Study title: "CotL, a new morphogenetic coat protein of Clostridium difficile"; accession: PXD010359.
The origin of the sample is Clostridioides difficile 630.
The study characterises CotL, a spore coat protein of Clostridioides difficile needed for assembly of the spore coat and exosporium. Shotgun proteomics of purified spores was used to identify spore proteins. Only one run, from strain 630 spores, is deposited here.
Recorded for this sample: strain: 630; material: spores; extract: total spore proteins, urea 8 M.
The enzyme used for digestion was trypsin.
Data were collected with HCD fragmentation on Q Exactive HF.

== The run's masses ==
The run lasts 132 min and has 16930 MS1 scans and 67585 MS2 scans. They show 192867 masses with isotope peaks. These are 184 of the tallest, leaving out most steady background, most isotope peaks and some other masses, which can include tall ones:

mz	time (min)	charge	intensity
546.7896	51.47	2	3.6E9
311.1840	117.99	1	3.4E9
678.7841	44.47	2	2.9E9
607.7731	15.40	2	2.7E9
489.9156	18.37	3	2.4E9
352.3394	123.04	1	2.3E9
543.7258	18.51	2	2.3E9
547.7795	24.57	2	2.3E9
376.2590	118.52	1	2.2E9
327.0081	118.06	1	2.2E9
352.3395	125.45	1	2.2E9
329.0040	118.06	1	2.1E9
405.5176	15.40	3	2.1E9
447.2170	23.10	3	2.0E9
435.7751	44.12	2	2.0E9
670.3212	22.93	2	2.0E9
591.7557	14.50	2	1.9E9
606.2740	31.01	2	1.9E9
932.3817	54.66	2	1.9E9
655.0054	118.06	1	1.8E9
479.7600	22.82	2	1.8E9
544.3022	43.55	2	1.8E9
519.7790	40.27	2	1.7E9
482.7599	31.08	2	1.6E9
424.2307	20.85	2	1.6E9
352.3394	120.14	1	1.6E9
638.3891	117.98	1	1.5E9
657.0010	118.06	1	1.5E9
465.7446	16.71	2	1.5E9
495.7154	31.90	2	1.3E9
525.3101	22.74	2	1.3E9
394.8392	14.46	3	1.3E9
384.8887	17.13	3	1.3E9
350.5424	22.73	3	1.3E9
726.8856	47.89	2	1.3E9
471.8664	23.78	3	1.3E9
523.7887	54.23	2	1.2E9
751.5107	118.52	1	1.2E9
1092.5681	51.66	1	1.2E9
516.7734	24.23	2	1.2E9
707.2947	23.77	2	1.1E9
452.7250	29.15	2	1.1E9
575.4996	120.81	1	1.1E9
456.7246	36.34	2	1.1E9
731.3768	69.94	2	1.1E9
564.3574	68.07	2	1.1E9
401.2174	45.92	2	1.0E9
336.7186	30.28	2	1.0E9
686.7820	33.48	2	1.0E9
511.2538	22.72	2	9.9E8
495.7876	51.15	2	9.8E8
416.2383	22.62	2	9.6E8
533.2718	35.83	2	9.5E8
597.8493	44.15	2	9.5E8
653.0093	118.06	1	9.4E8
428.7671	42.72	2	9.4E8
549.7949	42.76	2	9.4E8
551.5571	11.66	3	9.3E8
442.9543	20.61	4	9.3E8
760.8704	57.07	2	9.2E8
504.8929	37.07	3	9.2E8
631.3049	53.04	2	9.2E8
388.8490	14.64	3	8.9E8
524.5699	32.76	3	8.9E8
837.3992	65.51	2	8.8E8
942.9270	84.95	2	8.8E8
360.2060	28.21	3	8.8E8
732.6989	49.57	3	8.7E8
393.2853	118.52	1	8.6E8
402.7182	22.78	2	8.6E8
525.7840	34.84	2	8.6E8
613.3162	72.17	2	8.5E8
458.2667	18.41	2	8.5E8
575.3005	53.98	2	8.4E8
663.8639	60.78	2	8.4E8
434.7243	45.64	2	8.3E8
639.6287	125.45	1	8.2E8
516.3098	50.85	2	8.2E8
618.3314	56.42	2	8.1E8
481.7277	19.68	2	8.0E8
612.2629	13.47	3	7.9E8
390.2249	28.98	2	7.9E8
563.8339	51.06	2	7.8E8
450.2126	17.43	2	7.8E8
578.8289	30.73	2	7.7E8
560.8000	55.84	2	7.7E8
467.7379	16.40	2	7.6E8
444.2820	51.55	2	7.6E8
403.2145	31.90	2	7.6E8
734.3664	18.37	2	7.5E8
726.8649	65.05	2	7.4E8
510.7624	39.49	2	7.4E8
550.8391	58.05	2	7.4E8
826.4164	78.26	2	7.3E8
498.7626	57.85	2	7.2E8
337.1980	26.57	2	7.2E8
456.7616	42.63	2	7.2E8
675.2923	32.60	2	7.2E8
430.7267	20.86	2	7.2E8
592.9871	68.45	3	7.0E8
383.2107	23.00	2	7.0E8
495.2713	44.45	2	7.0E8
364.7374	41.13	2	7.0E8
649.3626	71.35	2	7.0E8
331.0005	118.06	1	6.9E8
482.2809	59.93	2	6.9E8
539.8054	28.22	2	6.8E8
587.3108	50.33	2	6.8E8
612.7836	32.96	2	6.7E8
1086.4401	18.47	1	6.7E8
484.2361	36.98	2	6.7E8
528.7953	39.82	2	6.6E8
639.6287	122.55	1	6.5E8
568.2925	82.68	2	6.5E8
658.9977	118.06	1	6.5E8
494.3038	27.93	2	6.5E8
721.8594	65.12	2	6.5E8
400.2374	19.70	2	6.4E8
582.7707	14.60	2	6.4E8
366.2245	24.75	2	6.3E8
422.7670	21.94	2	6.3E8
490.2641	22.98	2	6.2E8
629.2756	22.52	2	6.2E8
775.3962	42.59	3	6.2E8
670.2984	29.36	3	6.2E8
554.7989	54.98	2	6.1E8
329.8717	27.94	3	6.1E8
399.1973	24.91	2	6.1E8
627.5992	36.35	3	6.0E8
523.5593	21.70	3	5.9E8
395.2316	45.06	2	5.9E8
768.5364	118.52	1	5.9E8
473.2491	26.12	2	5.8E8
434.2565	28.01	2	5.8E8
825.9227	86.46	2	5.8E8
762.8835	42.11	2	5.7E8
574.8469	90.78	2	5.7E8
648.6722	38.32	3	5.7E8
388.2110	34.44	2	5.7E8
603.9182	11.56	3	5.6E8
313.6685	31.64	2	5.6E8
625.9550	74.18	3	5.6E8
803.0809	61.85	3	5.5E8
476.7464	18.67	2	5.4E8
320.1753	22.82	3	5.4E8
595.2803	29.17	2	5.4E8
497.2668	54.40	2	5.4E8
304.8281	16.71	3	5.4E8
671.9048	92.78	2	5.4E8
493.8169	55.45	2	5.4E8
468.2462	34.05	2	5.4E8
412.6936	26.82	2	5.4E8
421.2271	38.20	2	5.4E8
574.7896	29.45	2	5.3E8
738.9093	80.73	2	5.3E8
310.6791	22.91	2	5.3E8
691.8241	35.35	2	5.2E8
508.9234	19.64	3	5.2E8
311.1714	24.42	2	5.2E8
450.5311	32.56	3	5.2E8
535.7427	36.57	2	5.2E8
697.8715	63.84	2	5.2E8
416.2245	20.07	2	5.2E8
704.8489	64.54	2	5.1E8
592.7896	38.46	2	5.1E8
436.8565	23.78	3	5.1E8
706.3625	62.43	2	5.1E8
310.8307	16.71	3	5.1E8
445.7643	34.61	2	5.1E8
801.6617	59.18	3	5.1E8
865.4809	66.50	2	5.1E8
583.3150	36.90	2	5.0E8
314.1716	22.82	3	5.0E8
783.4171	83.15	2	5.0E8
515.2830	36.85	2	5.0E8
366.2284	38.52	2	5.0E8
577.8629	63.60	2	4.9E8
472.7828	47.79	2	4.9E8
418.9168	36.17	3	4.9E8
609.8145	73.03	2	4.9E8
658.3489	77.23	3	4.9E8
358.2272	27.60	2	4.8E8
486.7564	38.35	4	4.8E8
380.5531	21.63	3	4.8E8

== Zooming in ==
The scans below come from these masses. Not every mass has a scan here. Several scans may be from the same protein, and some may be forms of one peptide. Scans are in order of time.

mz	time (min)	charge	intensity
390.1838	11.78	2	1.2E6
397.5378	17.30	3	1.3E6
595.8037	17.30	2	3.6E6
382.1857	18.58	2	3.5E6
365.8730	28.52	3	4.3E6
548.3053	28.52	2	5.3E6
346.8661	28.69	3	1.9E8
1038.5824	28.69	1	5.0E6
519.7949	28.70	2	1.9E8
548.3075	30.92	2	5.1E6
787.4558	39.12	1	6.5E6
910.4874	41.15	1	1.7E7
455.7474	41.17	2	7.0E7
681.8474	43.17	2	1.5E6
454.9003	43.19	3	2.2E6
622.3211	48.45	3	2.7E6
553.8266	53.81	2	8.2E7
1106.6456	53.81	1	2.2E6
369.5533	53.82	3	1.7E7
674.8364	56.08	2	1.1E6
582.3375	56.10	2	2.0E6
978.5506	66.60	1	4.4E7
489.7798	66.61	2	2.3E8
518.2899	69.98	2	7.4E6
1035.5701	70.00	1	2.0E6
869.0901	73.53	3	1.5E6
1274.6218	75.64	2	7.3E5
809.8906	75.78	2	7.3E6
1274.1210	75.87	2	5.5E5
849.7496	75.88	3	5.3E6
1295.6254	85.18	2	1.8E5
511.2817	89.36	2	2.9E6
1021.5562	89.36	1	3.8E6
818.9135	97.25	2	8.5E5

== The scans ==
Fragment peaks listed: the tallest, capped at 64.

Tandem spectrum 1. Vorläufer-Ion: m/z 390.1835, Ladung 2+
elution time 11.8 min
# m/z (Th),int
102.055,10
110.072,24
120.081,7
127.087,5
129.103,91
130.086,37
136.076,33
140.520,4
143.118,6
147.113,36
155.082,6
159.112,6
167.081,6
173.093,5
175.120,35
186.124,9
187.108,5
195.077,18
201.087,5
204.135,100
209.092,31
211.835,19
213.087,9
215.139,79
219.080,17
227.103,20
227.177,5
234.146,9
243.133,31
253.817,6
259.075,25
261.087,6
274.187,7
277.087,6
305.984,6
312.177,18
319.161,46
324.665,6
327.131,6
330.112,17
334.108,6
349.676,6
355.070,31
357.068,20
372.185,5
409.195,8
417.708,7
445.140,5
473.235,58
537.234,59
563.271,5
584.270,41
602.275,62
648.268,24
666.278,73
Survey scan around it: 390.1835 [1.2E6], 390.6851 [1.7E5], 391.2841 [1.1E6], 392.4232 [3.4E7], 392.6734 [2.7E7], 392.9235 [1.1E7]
Assigned peaks: y1 at 147.113; y2 at 204.135; y3 at 319.161; y5 at 537.234; y6 at 666.278; b2 at 243.133; y1-H2O at 129.103; y1-NH3 at 130.086; y2-H2O at 186.124; y2-NH3 at 187.108; y4-H2O at 372.185; y5-CH4SO at 473.235; y6-CH4SO at 602.275; y6-H2O at 648.268; a2 at 215.139; int M(ox)A at 219.080; int EM(ox)-H2O at 259.075; int EM(ox) at 277.087; int M(ox)AD at 334.108; imm E at 102.055
Proposed sequence: IEM(ox)ADGK
How sure: 99%
Runners-up: none

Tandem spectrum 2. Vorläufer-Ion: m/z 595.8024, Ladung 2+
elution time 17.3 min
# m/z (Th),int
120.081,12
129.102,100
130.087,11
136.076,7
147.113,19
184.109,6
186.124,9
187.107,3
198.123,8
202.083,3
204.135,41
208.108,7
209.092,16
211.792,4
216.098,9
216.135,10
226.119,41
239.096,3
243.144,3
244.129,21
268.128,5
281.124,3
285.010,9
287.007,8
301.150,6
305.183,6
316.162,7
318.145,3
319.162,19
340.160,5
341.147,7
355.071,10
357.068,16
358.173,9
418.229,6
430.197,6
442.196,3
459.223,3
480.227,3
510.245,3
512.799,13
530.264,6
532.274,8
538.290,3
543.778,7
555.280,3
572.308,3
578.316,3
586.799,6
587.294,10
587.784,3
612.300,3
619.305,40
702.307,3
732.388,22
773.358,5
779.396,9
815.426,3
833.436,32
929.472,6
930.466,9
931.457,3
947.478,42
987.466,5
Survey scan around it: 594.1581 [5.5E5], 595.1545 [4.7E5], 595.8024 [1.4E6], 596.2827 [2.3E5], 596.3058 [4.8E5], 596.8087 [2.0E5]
Assigned peaks: y1 at 147.113; y2 at 204.135; y3 at 319.162; y4 at 418.229; y5 at 532.274; y6 at 619.305; y7 at 732.388; y8 at 833.436; y9 at 947.478; y10 2+ at 538.290; b2 at 244.129; b3 at 358.173; b4 at 459.223; b5 at 572.308; b9 at 987.466; y1-H2O at 129.102; y1-NH3 at 130.087; y2-H2O at 186.124; y2-NH3 at 187.107; y3-H2O at 301.150; y8-H2O at 815.426; y9-H2O at 929.472; b2-H2O at 226.119; b3-H2O at 340.160; b3-NH3 at 341.147; b4-NH3 at 442.196; b5-NH3 at 555.280; a2 at 216.135; precursor-H2O 2+ at 586.799; precursor-NH3 2+ at 587.294; int SN at 202.083; int NT at 216.098; int KN at 243.144
Proposed sequence: DKNTISNVDGK
How sure: 99%
Runners-up: none

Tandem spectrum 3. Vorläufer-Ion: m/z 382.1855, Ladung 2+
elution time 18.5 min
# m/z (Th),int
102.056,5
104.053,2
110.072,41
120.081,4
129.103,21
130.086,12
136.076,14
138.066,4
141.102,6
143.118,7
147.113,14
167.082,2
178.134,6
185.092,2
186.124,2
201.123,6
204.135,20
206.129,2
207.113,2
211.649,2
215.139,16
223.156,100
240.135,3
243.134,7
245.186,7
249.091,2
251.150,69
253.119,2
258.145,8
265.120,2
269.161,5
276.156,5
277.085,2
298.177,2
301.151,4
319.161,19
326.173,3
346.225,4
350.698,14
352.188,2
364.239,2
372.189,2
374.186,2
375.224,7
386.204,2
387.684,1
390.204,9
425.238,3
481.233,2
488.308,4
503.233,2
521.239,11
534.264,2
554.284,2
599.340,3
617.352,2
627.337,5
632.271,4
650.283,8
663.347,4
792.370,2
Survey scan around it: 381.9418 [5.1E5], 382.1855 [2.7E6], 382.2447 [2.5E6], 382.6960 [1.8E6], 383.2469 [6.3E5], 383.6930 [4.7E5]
Relative to scan 1, this peptide measures about 16.00 Da lighter. Shared peaks include scan 1's b2, y1, y2 and y3. Moved by the same mass: scan 1's y5 to 521.239, y6 to 650.283.
Assigned peaks: y1 at 147.113; y2 at 204.135; y3 at 319.161; y5 at 521.239; y6 at 650.283; b2 at 243.134; y1-H2O at 129.103; y1-NH3 at 130.086; y2-H2O at 186.124; y3-H2O at 301.151; y4-H2O at 372.189; y5-H2O at 503.233; y6-H2O at 632.271; a2 at 215.139; imm E at 102.056; imm M at 104.053
Proposed sequence: IEMADGK
How sure: 99%
Runners-up: none

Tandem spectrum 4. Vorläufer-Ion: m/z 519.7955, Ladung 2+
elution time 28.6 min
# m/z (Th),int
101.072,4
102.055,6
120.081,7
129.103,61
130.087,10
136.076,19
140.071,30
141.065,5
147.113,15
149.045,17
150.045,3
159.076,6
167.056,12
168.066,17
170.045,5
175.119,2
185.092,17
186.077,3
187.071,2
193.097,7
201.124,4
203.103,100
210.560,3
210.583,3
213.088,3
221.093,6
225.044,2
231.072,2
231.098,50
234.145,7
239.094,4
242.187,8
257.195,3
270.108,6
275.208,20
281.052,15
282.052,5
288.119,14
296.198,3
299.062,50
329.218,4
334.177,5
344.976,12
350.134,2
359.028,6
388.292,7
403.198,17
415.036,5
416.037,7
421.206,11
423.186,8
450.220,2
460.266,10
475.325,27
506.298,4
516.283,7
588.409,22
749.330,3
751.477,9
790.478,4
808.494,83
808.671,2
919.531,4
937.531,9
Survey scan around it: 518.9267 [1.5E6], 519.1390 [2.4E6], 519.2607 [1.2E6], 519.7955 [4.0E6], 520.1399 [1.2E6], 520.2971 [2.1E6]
Assigned peaks: y1 at 147.113; y2 at 275.208; y3 at 388.292; y4 at 475.325; y5 at 588.409; y6 at 751.477; y7 at 808.494; y8 at 937.531; b2 at 231.098; b3 at 288.119; y1-H2O at 129.103; y1-NH3 at 130.087; y2-H2O at 257.195; y7-H2O at 790.478; y8-H2O at 919.531; y8-H2O 2+ at 460.266; b2-H2O at 213.088; b3-H2O at 270.108; a2 at 203.103; int EG-CO at 159.076; int EG at 187.071; int GY-CO at 193.097; int IS at 201.124; int GY at 221.093; int LK at 242.187; int SLK at 329.218; int GYI at 334.177; int EGY at 350.134; int GYIS at 421.206; imm E at 102.055; imm Y at 136.076
Proposed sequence: TEGYISLKK
How sure: 99%
Runners-up: none

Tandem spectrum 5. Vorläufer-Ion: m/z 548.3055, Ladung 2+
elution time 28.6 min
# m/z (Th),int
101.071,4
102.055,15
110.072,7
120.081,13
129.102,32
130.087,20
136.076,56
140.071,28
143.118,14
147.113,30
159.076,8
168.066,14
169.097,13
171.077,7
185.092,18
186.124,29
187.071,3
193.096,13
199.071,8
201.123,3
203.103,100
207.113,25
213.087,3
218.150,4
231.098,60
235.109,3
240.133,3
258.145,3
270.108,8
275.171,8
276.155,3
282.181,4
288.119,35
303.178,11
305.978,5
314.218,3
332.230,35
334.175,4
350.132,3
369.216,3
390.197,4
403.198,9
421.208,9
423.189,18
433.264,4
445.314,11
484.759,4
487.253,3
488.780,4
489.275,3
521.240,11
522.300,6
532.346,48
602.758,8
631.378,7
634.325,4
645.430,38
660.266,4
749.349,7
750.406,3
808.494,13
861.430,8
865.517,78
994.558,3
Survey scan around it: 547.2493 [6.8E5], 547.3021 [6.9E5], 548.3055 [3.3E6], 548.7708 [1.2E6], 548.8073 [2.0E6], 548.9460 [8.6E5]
Against scan 4, the neutral mass is about 57.02 Da heavier. Shared peaks include that scan's b2, b3 and y1. Moved by the same mass: that scan's y2 to 332.230, y3 to 445.314, y4 to 532.346, y5 to 645.430, y6 to 808.494.
Assigned peaks: y1 at 147.113; y2 at 332.230; y3 at 445.314; y4 at 532.346; y5 at 645.430; y6 at 808.494; y7 at 865.517; y7 2+ at 433.264; y8 at 994.558; b2 at 231.098; b3 at 288.119; y1-H2O at 129.102; y1-NH3 at 130.087; y2-H2O at 314.218; y8-H2O 2+ at 488.780; b2-H2O at 213.087; b3-H2O at 270.108; a2 at 203.103; int EG-CO at 159.076; int EG at 187.071; int IS at 201.123; int GYI at 334.175; int EGY at 350.132; int GYIS at 421.208; imm E at 102.055; imm Y at 136.076
Proposed sequence: TEGYISLK(cam)K
How sure: 90%
Runners-up: none

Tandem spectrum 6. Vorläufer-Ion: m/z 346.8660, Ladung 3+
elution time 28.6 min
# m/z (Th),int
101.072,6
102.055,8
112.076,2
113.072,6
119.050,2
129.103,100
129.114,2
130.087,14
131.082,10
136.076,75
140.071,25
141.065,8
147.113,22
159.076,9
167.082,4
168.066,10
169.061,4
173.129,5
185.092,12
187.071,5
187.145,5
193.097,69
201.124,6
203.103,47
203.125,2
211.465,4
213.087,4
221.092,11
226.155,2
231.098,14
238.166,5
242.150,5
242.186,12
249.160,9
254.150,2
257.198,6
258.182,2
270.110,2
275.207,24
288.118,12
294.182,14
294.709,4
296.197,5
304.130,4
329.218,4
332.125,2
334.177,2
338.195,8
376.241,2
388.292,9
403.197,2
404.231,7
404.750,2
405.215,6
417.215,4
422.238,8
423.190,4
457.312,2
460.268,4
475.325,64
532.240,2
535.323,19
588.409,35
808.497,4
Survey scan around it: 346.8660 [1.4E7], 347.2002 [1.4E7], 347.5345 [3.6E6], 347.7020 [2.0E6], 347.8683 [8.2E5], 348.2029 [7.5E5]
The same neutral mass as scan 4, at another charge and at about the same time. Recurring here: scan 4's b2, b3, y1, y2, y3, y4, y5 and y7.
Assigned peaks: y1 at 147.113; y2 at 275.207; y3 at 388.292; y4 at 475.325; y4 2+ at 238.166; y5 at 588.409; y5 2+ at 294.709; y6 2+ at 376.241; y7 at 808.497; y7 2+ at 404.750; b2 at 231.098; b3 at 288.118; y1-H2O at 129.103; y1-NH3 at 130.087; y2-H2O at 257.198; y2-NH3 at 258.182; y4-H2O at 457.312; y8-H2O 2+ at 460.268; b2-H2O at 213.087; b3-H2O at 270.110; a2 at 203.103; int EG-CO at 159.076; int EG-H2O at 169.061; int IS-CO at 173.129; int EG at 187.071; int GY-CO at 193.097; int IS at 201.124; int GY at 221.092; int LK at 242.186; int SLK at 329.218; int GYI at 334.177; imm E at 102.055; imm Y at 136.076
Proposed sequence: TEGYISLKK
How sure: 99%
Runners-up: none

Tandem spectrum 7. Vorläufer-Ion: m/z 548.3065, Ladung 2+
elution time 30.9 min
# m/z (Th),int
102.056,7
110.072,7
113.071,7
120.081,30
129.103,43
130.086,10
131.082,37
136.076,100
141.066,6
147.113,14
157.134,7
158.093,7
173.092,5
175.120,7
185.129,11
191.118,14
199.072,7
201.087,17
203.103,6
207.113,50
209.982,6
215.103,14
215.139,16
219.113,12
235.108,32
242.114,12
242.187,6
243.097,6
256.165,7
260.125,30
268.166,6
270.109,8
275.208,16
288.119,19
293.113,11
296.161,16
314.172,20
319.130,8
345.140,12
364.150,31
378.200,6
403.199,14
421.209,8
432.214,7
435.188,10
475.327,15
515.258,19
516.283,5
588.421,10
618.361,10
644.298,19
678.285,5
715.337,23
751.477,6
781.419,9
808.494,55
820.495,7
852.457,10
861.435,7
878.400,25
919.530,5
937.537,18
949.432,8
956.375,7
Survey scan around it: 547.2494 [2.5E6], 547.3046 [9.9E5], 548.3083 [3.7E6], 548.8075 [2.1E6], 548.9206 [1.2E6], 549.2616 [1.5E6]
Against scan 4, the neutral mass is about 57.02 Da heavier. The peaks in common include that scan's y1, y2, y4, y6, y7 and y8. Moved by the same mass: scan 4's b2 to 288.119, b3 to 345.140.
Assigned peaks: y1 at 147.113; y2 at 275.208; y4 at 475.327; y6 at 751.477; y7 at 808.494; y8 at 937.537; b2 at 288.119; b3 at 345.140; y1-H2O at 129.103; y1-NH3 at 130.086; y8-H2O at 919.530; b2-H2O at 270.109; a1 at 131.082; a2 at 260.125; int GYIS at 421.209; imm E at 102.056; imm Y at 136.076
Proposed sequence: (cam)-TEGYISLKK
How sure: 85%
Runners-up: none

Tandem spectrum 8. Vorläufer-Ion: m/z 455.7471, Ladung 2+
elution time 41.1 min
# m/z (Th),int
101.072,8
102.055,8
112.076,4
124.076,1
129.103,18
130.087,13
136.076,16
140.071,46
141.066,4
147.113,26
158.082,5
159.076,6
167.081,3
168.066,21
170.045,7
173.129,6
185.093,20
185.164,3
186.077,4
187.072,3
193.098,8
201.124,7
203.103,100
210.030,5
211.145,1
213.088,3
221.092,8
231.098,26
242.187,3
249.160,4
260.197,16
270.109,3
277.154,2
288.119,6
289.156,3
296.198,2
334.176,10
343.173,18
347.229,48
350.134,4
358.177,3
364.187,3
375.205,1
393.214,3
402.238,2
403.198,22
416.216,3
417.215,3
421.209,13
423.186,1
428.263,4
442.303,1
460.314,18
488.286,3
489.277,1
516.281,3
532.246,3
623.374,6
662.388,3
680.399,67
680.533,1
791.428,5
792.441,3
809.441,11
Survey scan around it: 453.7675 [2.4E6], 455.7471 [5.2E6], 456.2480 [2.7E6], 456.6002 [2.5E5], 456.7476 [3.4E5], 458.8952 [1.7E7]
Against scan 6, the neutral mass is about 128.10 Da lighter. Shared peaks include that scan's b2, b3 and y1. Moved by the same mass: scan 6's y3 to 260.197 (y2 here), y4 to 347.229 (y3 here), y5 to 460.314 (y4 here), y7 to 680.399 (y6 here).
Assigned peaks: y1 at 147.113; y2 at 260.197; y3 at 347.229; y4 at 460.314; y5 at 623.374; y6 at 680.399; y7 at 809.441; b2 at 231.098; b3 at 288.119; y1-H2O at 129.103; y1-NH3 at 130.087; y2-H2O at 242.187; y4-H2O at 442.303; y6-H2O at 662.388; y7-H2O at 791.428; b2-H2O at 213.088; b3-H2O at 270.109; a2 at 203.103; int EG-CO at 159.076; int IS-CO at 173.129; int EG at 187.072; int GY-CO at 193.098; int IS at 201.124; int GY at 221.092; int YI-CO at 249.160; int YI at 277.154; int GYI at 334.176; int EGY at 350.134; int YIS at 364.187; int GYIS at 421.209; imm E at 102.055; imm Y at 136.076
Proposed sequence: TEGYISLK
How sure: 99%
Runners-up: none

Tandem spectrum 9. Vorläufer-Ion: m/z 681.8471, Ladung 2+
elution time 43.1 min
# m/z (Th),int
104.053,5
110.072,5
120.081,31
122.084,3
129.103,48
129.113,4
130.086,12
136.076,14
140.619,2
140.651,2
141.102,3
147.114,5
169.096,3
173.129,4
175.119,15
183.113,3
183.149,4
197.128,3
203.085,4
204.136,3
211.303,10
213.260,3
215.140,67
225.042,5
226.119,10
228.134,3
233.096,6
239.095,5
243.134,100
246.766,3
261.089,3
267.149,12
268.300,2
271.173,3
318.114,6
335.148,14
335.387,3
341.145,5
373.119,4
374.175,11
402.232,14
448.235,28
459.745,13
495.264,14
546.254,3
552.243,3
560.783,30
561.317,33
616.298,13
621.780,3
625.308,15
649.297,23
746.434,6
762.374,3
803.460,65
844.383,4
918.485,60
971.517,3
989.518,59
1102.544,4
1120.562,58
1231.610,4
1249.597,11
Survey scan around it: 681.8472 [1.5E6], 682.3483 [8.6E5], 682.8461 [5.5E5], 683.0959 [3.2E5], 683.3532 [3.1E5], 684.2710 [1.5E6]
Relative to scan 3, this peptide measures about 599.32 Da heavier. Shared peaks include that scan's b2. Moved by the same mass: that scan's y1 to 746.434 (y5 here), y2 to 803.460 (y6 here), y3 to 918.485 (y7 here), y5 to 1120.562 (y9 here), y6 to 1249.597 (y10 here).
Assigned peaks: y1 at 175.119; y2 at 335.148; y3 at 448.235; y4 at 561.317; y5 at 746.434; y6 at 803.460; y6 2+ at 402.232; y7 at 918.485; y7 2+ at 459.745; y8 at 989.518; y8 2+ at 495.264; y9 at 1120.562; y9 2+ at 560.783; y10 at 1249.597; y10 2+ at 625.308; b2 at 243.134; b3 at 374.175; y8-H2O at 971.517; y9-H2O at 1102.544; y10-H2O 2+ at 616.298; a2 at 215.140; int MA at 203.085; int EM-CO at 233.096; int EM at 261.089; int MAD at 318.114; imm M at 104.053; imm R at 129.113
Proposed sequence: IEMADGK(cam)ILC(cam)R
How sure: 90%
Runners-up: none

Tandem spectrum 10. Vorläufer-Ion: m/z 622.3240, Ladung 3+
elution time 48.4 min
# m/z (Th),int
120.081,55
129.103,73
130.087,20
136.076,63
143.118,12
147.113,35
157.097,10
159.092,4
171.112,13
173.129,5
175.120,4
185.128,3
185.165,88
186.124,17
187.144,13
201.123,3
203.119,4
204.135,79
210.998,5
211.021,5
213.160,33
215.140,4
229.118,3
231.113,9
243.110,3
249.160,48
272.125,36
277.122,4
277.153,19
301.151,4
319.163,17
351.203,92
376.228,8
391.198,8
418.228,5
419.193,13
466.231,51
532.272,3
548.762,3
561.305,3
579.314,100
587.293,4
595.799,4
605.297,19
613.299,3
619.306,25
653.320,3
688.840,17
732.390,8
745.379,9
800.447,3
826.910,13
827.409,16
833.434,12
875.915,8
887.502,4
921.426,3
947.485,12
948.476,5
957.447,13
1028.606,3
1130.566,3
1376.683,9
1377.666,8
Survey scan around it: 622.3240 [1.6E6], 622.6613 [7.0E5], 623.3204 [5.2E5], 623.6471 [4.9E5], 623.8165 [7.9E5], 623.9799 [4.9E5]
Against scan 2, this peptide measures about 674.36 Da heavier. The peaks in common include scan 2's y2, y3, y4, y5, y6, y7, y8 and y9.
Assigned peaks: y1 at 147.113; y2 at 204.135; y3 at 319.163; y4 at 418.228; y5 at 532.272; y6 at 619.306; y7 at 732.390; y8 at 833.434; y9 at 947.485; y11 2+ at 595.799; y12 2+ at 653.320; y13 at 1376.683; y13 2+ at 688.840; y14 2+ at 745.379; y15 2+ at 826.910; b2 at 213.160; b3 at 376.228; y1-H2O at 129.103; y1-NH3 at 130.087; y2-H2O at 186.124; y3-H2O at 301.151; y11-NH3 2+ at 587.293; a2 at 185.165; int VDG at 272.125; imm Y at 136.076; y15 2+ isotope at 827.409
Proposed sequence: VIYIADDKNTISNVDGK
How sure: 99%
Runners-up: none

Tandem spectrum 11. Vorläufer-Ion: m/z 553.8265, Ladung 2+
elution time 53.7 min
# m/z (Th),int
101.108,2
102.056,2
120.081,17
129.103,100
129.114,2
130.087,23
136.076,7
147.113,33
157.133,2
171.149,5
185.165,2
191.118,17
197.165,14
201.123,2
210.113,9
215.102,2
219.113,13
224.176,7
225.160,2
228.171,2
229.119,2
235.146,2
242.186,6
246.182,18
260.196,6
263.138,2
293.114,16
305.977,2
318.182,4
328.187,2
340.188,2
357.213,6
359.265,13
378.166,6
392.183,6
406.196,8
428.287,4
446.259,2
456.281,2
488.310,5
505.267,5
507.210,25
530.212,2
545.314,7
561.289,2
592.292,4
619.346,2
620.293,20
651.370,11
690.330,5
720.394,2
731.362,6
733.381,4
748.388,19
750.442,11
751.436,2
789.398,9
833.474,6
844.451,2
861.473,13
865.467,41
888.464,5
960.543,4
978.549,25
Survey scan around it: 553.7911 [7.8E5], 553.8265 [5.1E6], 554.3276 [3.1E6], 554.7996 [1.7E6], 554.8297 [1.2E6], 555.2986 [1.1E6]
Assigned peaks: y1 at 147.113; y2 at 246.182; y3 at 359.265; y4 at 488.310; y5 at 651.370; y6 at 750.442; y7 at 865.467; y8 at 978.549; b2 at 242.186; b3 at 357.213; b4 at 456.281; b5 at 619.346; b6 at 748.388; b7 at 861.473; b8 at 960.543; y1-H2O at 129.103; y1-NH3 at 130.087; y2-H2O at 228.171; b2-H2O at 224.176; b2-NH3 at 225.160; b3-NH3 at 340.188; b6-NH3 at 731.362; b7-NH3 at 844.451; a1 at 101.108; a4 at 428.287; a6 at 720.394; a7 at 833.474; precursor-NH3 2+ at 545.314; int LD-CO at 201.123; int DV at 215.102; int LD at 229.119; int VY-CO at 235.146; int VY at 263.138; int YE at 293.114; int LDV at 328.187; int DVY at 378.166; int VYE at 392.183; int YEI at 406.196; int VYEI at 505.267; int DVYE at 507.210; imm E at 102.056; imm Y at 136.076
Proposed sequence: KLDVYEIVK
How sure: 99%
Runners-up: none
Further peaks fit a co-eluting peptide: AFVVEDADIK [z=2] - b2 at 219.113; y2 at 260.196; b3 at 318.182; y4 at 446.259; y5 at 561.289; y6 at 690.330; y7 at 789.398; y8 at 888.464

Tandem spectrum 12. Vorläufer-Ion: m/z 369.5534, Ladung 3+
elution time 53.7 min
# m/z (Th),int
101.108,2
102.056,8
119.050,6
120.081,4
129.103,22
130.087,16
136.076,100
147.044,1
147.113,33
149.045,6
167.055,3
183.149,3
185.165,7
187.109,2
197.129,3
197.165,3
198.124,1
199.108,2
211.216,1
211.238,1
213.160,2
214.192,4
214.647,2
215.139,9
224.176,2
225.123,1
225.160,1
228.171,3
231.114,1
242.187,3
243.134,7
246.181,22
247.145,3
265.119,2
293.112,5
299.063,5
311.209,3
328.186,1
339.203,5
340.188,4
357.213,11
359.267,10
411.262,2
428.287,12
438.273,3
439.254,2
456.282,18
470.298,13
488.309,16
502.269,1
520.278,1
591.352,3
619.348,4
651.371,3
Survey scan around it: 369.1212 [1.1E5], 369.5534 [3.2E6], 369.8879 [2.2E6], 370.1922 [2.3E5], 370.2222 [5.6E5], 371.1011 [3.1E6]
The same neutral mass as scan 11, in a different charge state and at about the same time. Shared peaks include that scan's b3, b4, b5, y1, y2, y3, y4 and y5.
Assigned peaks: y1 at 147.113; y2 at 246.181; y3 at 359.267; y4 at 488.309; y5 at 651.371; b2 at 242.187; b3 at 357.213; b4 at 456.282; b5 at 619.348; y1-H2O at 129.103; y1-NH3 at 130.087; y2-H2O at 228.171; y4-H2O at 470.298; b2-H2O at 224.176; b2-NH3 at 225.160; b3-H2O at 339.203; b3-NH3 at 340.188; b4-H2O at 438.273; b4-NH3 at 439.254; a1 at 101.108; a2 at 214.192; a4 at 428.287; a5 at 591.352; int IV-CO at 185.165; int IV at 213.160; int EI-CO at 215.139; int EI-H2O at 225.123; int EI at 243.134; int YE-CO at 265.119; int YE at 293.112; int LDV at 328.186; imm E at 102.056; imm Y at 136.076
Proposed sequence: KLDVYEIVK
How sure: 99%
Runners-up: none

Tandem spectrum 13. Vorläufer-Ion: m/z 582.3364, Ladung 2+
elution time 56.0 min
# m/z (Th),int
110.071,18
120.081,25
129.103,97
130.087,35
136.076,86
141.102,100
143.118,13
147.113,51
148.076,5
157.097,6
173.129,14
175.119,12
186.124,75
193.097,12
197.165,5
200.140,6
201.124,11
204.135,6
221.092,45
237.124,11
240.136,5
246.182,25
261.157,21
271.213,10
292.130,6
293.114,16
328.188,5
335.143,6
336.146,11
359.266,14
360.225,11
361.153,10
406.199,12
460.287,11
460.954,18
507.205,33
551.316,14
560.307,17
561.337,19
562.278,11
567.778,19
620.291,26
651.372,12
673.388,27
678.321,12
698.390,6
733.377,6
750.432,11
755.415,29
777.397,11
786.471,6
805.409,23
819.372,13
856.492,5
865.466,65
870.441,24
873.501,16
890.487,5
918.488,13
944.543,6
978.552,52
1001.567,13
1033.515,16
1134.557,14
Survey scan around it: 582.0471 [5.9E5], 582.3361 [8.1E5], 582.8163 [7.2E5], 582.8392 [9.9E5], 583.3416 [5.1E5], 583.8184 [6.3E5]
Against scan 11, this peptide measures about 57.02 Da heavier. Shared peaks include that scan's y1, y2, y3, y5, y6, y7 and y8. Shifted by that mass: scan 11's b6 to 805.409, b7 to 918.488.
Assigned peaks: y1 at 147.113; y2 at 246.182; y3 at 359.266; y5 at 651.372; y6 at 750.432; y7 at 865.466; y8 at 978.552; b6 at 805.409; b7 at 918.488; y1-H2O at 129.103; y1-NH3 at 130.087; a2 at 271.213; int LDV at 328.188; int YEI at 406.199; int DVYE at 507.205; imm Y at 136.076
Proposed sequence: K(cam)LDVYEIVK
How sure: 55%
Runners-up: (cam)-KLDVYEIVK (35%)
The fragments leave the site open.

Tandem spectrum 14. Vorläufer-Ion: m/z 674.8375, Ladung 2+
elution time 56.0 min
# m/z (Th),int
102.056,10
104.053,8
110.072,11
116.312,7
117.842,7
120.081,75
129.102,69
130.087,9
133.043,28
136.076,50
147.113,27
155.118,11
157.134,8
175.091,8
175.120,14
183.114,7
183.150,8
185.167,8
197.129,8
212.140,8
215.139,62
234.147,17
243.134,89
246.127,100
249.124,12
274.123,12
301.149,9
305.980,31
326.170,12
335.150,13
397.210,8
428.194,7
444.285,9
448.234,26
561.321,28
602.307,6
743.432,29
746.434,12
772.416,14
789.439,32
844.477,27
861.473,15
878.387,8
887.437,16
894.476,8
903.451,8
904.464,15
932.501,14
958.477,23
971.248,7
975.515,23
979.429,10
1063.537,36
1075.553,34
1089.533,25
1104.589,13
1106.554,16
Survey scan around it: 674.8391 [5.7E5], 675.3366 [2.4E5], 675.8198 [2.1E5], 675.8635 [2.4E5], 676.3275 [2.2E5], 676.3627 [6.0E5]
Compared with scan 9, the neutral mass is about 14.02 Da lighter. Shared peaks include scan 9's b2, y1, y2, y3 and y4. Moved by the same mass: that scan's y6 to 789.439, y7 to 904.464, y8 to 975.515, y9 to 1106.554.
Assigned peaks: y1 at 175.120; y2 at 335.150; y3 at 448.234; y4 at 561.321; y6 at 789.439; y7 at 904.464; y8 at 975.515; y9 at 1106.554; b2 at 243.134; y6-NH3 at 772.416; y7-NH3 at 887.437; y8-NH3 at 958.477; y9-NH3 at 1089.533; a2 at 215.139; imm E at 102.056; imm M at 104.053; imm C(cam) at 133.043
Proposed sequence: IEMADGK(carb)ILC(cam)R
How sure: 90%
Runners-up: none

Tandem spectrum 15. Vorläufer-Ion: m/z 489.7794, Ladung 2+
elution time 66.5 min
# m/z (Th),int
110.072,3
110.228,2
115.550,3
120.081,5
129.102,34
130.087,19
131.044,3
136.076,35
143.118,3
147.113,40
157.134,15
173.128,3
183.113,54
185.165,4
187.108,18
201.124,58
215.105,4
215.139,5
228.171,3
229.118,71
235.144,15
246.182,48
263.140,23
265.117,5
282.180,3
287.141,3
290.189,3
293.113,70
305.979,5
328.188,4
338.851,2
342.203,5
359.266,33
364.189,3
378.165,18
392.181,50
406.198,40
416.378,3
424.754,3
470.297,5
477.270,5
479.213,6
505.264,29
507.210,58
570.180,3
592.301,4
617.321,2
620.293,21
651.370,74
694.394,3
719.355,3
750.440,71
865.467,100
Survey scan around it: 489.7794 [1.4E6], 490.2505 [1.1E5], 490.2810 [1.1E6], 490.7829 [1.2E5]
Compared with scan 12, this peptide measures about 128.09 Da lighter. Recurring here: scan 12's y1, y2, y3 and y5. Shifted by that mass: scan 12's b3 to 229.118 (b2 here), b4 to 328.188 (b3 here).
Assigned peaks: y1 at 147.113; y2 at 246.182; y3 at 359.266; y5 at 651.370; y6 at 750.440; y7 at 865.467; b2 at 229.118; b3 at 328.188; b5 at 620.293; y1-H2O at 129.102; y1-NH3 at 130.087; y2-H2O at 228.171; y4-H2O at 470.297; a2 at 201.124; a5 at 592.301; int DV-CO at 187.108; int DV at 215.105; int VY-CO at 235.144; int VY at 263.140; int YE-CO at 265.117; int YE at 293.113; int EIV at 342.203; int DVY at 378.165; int VYE at 392.181; int YEI at 406.198; int VYEI at 505.264; int DVYE at 507.210; imm Y at 136.076
Proposed sequence: LDVYEIVK
How sure: 99%
Runners-up: none

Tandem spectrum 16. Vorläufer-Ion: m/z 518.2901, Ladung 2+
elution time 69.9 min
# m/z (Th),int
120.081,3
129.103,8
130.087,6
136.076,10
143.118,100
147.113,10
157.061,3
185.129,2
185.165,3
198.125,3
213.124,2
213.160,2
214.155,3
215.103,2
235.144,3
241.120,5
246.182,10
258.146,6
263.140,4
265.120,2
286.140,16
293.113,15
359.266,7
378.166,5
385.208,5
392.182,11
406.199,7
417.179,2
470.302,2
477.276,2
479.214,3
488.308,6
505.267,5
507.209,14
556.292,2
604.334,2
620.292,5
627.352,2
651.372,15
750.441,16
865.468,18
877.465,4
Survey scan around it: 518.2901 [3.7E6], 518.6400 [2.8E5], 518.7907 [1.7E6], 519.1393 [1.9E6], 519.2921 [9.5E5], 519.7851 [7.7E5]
Relative to scan 15, the neutral mass is about 57.02 Da heavier. The peaks in common include scan 15's y1, y2, y3, y5, y6 and y7. Moved by the same mass: scan 15's b2 to 286.140, b3 to 385.208.
Assigned peaks: y1 at 147.113; y2 at 246.182; y3 at 359.266; y4 at 488.308; y5 at 651.372; y6 at 750.441; y7 at 865.468; b2 at 286.140; b3 at 385.208; y1-H2O at 129.103; y1-NH3 at 130.087; y4-H2O at 470.302; a1 at 143.118; a2 at 258.146; int IV-CO at 185.165; int IV at 213.160; int DV at 215.103; int VY-CO at 235.144; int VY at 263.140; int YE-CO at 265.120; int YE at 293.113; int DVY at 378.166; int VYE at 392.182; int YEI at 406.199; int VYEI at 505.267; int DVYE at 507.209; imm Y at 136.076
Proposed sequence: (cam)-LDVYEIVK
How sure: 85%
Runners-up: none

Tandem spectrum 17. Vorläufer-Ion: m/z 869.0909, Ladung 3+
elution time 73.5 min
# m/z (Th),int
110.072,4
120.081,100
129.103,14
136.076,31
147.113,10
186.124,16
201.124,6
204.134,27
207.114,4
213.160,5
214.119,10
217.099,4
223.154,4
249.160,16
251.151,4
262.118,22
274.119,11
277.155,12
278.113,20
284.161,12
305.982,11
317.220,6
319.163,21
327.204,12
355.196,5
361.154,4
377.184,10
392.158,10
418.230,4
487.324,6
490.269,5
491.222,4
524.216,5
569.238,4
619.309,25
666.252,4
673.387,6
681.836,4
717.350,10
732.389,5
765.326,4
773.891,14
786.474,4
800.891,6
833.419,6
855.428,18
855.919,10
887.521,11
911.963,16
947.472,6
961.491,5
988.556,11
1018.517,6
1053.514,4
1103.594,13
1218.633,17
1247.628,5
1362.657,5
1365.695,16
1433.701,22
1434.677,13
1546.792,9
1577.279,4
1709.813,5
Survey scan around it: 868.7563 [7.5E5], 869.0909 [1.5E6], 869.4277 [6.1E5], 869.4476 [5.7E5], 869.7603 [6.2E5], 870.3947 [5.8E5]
Assigned peaks: y1 at 147.113; y2 at 204.134; y3 at 319.163; y4 at 418.230; y6 at 619.309; y7 at 732.389; y9 at 947.472; y13 at 1434.677; y15 2+ at 855.919; b5 at 569.238; y1-H2O at 129.103; y2-H2O at 186.124; b3-H2O at 274.119; b6-NH3 at 666.252; b7-NH3 at 765.326; int NVI at 327.204; int YNV at 377.184; int NYN at 392.158; int YNVI at 490.269; imm F at 120.081; imm Y at 136.076
Proposed sequence: GSFNYNVIYIADDK(cm)NTISNVDGK
How sure: 35%
Runners-up: none

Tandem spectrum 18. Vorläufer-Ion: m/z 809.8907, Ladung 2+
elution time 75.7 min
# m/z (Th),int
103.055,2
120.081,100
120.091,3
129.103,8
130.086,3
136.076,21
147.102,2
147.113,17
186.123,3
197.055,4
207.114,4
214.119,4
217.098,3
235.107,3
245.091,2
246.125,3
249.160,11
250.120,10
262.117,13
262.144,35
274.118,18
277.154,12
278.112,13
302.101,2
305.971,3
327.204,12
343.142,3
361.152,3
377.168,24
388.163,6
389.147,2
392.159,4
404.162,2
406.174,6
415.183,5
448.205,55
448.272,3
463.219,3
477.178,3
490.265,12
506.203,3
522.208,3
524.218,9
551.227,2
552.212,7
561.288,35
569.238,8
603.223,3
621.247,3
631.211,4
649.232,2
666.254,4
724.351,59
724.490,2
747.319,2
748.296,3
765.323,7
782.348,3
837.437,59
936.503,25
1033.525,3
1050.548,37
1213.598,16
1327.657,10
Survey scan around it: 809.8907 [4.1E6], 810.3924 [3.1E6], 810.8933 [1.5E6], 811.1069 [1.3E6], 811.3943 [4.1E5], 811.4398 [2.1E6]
Assigned peaks: y1 at 147.113; y2 at 262.144; y3 at 377.168; y4 at 448.205; y5 at 561.288; y6 at 724.351; y7 at 837.437; y8 at 936.503; y9 at 1050.548; y10 at 1213.598; y11 at 1327.657; b4 at 406.174; b5 at 569.238; b7 at 782.348; y1-H2O at 129.103; y1-NH3 at 130.086; y9-NH3 at 1033.525; b3-H2O at 274.118; b4-H2O at 388.163; b4-NH3 at 389.147; b5-H2O at 551.227; b5-NH3 at 552.212; b6-NH3 at 666.254; b7-NH3 at 765.323; int NV-CO at 186.123; int SF-CO at 207.114; int NV at 214.119; int SF-H2O at 217.098; int SF at 235.107; int IY-CO at 249.160; int NY-CO at 250.120; int FN at 262.117; int IY at 277.154; int NY at 278.112; int ADD at 302.101; int NVI at 327.204; int NYN at 392.159; int IADD at 415.183; int YIAD at 463.219; int YNVI at 490.265; imm F at 120.081; imm Y at 136.076
Proposed sequence: GSFNYNVIYIADDK
How sure: 99%
Runners-up: none

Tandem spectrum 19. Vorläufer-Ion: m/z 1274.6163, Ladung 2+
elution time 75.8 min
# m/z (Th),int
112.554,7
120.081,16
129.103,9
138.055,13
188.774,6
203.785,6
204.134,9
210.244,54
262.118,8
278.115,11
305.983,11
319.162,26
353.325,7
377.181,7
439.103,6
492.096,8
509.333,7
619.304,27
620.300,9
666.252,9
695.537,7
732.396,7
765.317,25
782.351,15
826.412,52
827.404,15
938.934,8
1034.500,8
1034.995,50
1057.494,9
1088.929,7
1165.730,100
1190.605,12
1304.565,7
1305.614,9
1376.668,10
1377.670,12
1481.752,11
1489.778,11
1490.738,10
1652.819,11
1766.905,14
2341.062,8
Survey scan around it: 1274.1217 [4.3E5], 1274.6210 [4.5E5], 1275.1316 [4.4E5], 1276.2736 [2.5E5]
Assigned peaks: y2 at 204.134; y3 at 319.162; y6 at 619.304; y7 at 732.396; y11 at 1190.605; y13 at 1376.668; y15 at 1652.819; b7 at 782.351; y1-H2O at 129.103; b6-NH3 at 666.252; b7-NH3 at 765.317; int YNV at 377.181; imm F at 120.081; y13 isotope at 1377.670
Proposed sequence: GSFNYNVIYIADDKNTISNVDGK as its M+1 isotope
How sure: 85%
Runners-up: none

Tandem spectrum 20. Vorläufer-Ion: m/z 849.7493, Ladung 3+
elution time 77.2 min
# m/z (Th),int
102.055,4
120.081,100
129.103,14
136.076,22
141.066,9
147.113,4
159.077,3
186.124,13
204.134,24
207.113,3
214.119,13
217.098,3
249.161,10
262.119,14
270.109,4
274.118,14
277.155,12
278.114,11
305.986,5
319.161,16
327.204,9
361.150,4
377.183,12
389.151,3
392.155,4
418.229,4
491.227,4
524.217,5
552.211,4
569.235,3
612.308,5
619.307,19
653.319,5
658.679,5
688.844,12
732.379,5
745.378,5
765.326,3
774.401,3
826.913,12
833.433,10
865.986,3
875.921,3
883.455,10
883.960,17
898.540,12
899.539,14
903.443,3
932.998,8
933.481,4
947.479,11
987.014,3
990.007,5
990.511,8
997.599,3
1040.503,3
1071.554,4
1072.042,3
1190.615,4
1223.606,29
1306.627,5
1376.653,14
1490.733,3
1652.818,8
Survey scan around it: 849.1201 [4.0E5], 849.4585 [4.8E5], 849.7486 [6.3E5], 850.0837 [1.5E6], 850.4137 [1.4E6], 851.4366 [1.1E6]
Relative to scan 10, the neutral mass is about 682.28 Da heavier. The peaks in common include that scan's y7, y8, y9, y12 2+, y13, y13 2+, y14 2+ and y15 2+.
Assigned peaks: y1 at 147.113; y2 at 204.134; y3 at 319.161; y4 at 418.229; y6 at 619.307; y7 at 732.379; y8 at 833.433; y9 at 947.479; y11 at 1190.615; y12 2+ at 653.319; y13 at 1376.653; y13 2+ at 688.844; y14 2+ at 745.378; y15 at 1652.818; y15 2+ at 826.913; y16 2+ at 883.455; y17 2+ at 932.998; y18 2+ at 990.007; y19 2+ at 1071.554; b5 at 569.235; y1-H2O at 129.103; y2-H2O at 186.124; b3-H2O at 274.118; b4-NH3 at 389.151; b5-NH3 at 552.211; b7-NH3 at 765.326; int NV at 214.119; int IY-CO at 249.161; int FN at 262.119; int IY at 277.155; int NY at 278.114; int NVI at 327.204; int YNV at 377.183; int NYN at 392.155; int NYNV at 491.227; imm F at 120.081; imm Y at 136.076; y16 2+ isotope at 883.960; y18 2+ isotope at 990.511
Proposed sequence: GSFNYNVIYIADDKNTISNVDGK
How sure: 99%
Runners-up: none

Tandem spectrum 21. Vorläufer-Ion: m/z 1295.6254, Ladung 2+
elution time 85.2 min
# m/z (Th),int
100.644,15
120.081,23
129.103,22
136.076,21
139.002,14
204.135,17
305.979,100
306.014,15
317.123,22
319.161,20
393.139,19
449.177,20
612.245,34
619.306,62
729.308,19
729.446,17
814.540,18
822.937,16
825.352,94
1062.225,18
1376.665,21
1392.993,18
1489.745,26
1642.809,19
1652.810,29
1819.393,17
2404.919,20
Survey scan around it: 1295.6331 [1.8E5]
Assigned peaks: y2 at 204.135; y3 at 319.161; y6 at 619.306; y13 at 1376.665; y14 at 1489.745; y15 at 1652.810; b4 at 449.177; b5 at 612.245; b7 at 825.352; y1-H2O at 129.103; b3-H2O at 317.123; imm F at 120.081; imm Y at 136.076
Proposed sequence: (carb)-GSFNYNVIYIADDKNTISNVDGK
How sure: 35%
Runners-up: none

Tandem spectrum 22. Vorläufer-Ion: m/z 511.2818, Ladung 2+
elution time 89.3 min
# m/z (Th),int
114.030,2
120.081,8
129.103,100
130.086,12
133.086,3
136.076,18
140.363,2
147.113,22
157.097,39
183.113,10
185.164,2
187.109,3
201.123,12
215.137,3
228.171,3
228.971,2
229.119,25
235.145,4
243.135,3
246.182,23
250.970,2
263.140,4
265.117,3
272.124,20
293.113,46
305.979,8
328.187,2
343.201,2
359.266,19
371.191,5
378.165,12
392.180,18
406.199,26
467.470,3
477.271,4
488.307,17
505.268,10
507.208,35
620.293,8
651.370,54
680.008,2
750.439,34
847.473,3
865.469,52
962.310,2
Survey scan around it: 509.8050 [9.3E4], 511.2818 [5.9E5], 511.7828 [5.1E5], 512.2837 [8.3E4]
Relative to scan 16, this peptide measures about 14.02 Da lighter. Shared peaks include scan 16's y1, y2, y3, y4, y5, y6 and y7. Moved by the same mass: scan 16's b2 to 272.124, b3 to 371.191.
Assigned peaks: y1 at 147.113; y2 at 246.182; y3 at 359.266; y4 at 488.307; y5 at 651.370; y6 at 750.439; y7 at 865.469; b1 at 157.097; b2 at 272.124; b3 at 371.191; y1-NH3 at 130.086; y2-H2O at 228.171; a1 at 129.103; a3 at 343.201; int EI-CO at 215.137; int VY-CO at 235.145; int EI at 243.135; int VY at 263.140; int YE-CO at 265.117; int YE at 293.113; int DVY at 378.165; int VYE at 392.180; int YEI at 406.199; int VYEI at 505.268; int DVYE at 507.208; imm Y at 136.076
Proposed sequence: (carb)-LDVYEIVK
How sure: 85%
Runners-up: none

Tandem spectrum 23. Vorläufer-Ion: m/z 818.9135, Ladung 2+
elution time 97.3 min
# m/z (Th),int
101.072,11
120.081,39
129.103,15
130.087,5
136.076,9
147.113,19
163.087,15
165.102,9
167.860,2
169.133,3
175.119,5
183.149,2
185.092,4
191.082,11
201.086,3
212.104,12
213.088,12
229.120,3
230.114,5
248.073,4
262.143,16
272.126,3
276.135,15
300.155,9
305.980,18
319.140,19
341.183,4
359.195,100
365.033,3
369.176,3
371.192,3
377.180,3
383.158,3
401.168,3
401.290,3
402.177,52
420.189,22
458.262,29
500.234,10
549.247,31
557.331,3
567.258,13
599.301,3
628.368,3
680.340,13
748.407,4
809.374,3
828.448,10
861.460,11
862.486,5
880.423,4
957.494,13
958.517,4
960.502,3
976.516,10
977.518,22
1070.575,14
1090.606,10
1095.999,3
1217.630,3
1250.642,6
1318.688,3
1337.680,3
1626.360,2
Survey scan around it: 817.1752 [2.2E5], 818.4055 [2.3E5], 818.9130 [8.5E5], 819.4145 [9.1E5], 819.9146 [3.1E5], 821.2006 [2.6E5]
Assigned peaks: y1 at 147.113; y2 at 262.143; y3 at 359.195; y4 at 458.262; y5 at 557.331; y6 at 628.368; y8 at 828.448; y9 at 957.494; y10 at 1070.575; y12 at 1318.688; b1 at 191.082; b2 at 319.140; b3 at 420.189; b4 at 567.258; b5 at 680.340; b7 at 880.423; y1-H2O at 129.103; y1-NH3 at 130.087; y3-H2O at 341.183; b3-H2O at 402.177; b4-H2O at 549.247; a1 at 163.087; int PD-CO at 185.092; int EA at 201.086; int QT-H2O at 212.104; int PD at 213.088; int QT at 230.114; int AEA at 272.126; int EAV at 300.155; int AEAV at 371.192; int QTF at 377.180; int EAEA at 401.168; imm Q at 101.072; imm F at 120.081
Proposed sequence: (carb)-FQTFIEAEAVVPDK
How sure: 90%
Runners-up: none

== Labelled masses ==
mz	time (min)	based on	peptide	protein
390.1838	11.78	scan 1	IEM(ox)ADGK	sipL
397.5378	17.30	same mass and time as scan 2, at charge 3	DKNTISNVDGK	sipL
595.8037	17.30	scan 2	DKNTISNVDGK	sipL
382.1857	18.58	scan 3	IEMADGK	sipL
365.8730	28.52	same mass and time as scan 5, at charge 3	TEGYISLK(cam)K	sipL
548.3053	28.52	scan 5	TEGYISLK(cam)K	sipL
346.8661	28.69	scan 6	TEGYISLKK	sipL
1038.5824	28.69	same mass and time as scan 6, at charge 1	TEGYISLKK	sipL
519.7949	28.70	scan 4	TEGYISLKK	sipL
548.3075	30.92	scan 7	(cam)-TEGYISLKK	sipL
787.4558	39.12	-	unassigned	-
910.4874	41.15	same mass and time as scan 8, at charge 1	TEGYISLK	sipL
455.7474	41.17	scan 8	TEGYISLK	sipL
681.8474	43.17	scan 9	IEMADGK(cam)ILC(cam)R	sipL
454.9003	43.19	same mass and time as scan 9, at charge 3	IEMADGK(cam)ILC(cam)R	sipL
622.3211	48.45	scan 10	VIYIADDKNTISNVDGK	sipL
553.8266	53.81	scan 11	KLDVYEIVK	sipL
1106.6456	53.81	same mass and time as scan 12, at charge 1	KLDVYEIVK	sipL
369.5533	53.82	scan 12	KLDVYEIVK	sipL
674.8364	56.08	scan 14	IEMADGK(carb)ILC(cam)R	sipL
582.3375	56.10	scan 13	K(cam)LDVYEIVK (site uncertain)	sipL
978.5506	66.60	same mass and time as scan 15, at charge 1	LDVYEIVK	sipL
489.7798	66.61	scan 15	LDVYEIVK	sipL
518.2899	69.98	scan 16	(cam)-LDVYEIVK	sipL
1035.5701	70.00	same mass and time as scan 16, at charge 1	(cam)-LDVYEIVK	sipL
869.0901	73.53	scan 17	GSFNYNVIYIADDK(cm)NTISNVDGK (only a guess)	sipL, if the peptide is right
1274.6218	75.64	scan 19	GSFNYNVIYIADDKNTISNVDGK as its M+1 isotope	sipL
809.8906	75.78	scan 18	GSFNYNVIYIADDK	sipL
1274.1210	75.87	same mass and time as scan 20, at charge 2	GSFNYNVIYIADDKNTISNVDGK	sipL
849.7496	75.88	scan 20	GSFNYNVIYIADDKNTISNVDGK	sipL
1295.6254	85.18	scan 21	(carb)-GSFNYNVIYIADDKNTISNVDGK (only a guess)	sipL, if the peptide is right
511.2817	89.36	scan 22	(carb)-LDVYEIVK	sipL
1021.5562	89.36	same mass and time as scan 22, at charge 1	(carb)-LDVYEIVK	sipL
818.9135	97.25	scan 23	(carb)-FQTFIEAEAVVPDK	sipL

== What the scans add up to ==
- Scans 1, 2, 3, 4, 5, 6, 7, 8, 9, 10, 11, 12, 13, 14, 15, 16, 18, 19, 20, 22 and 23: 11 peptides of Spore coat protein (sipL, Q181G7). These scans cover residues 19-84 of its 516 residues. Scans 17 and 21 may belong here too.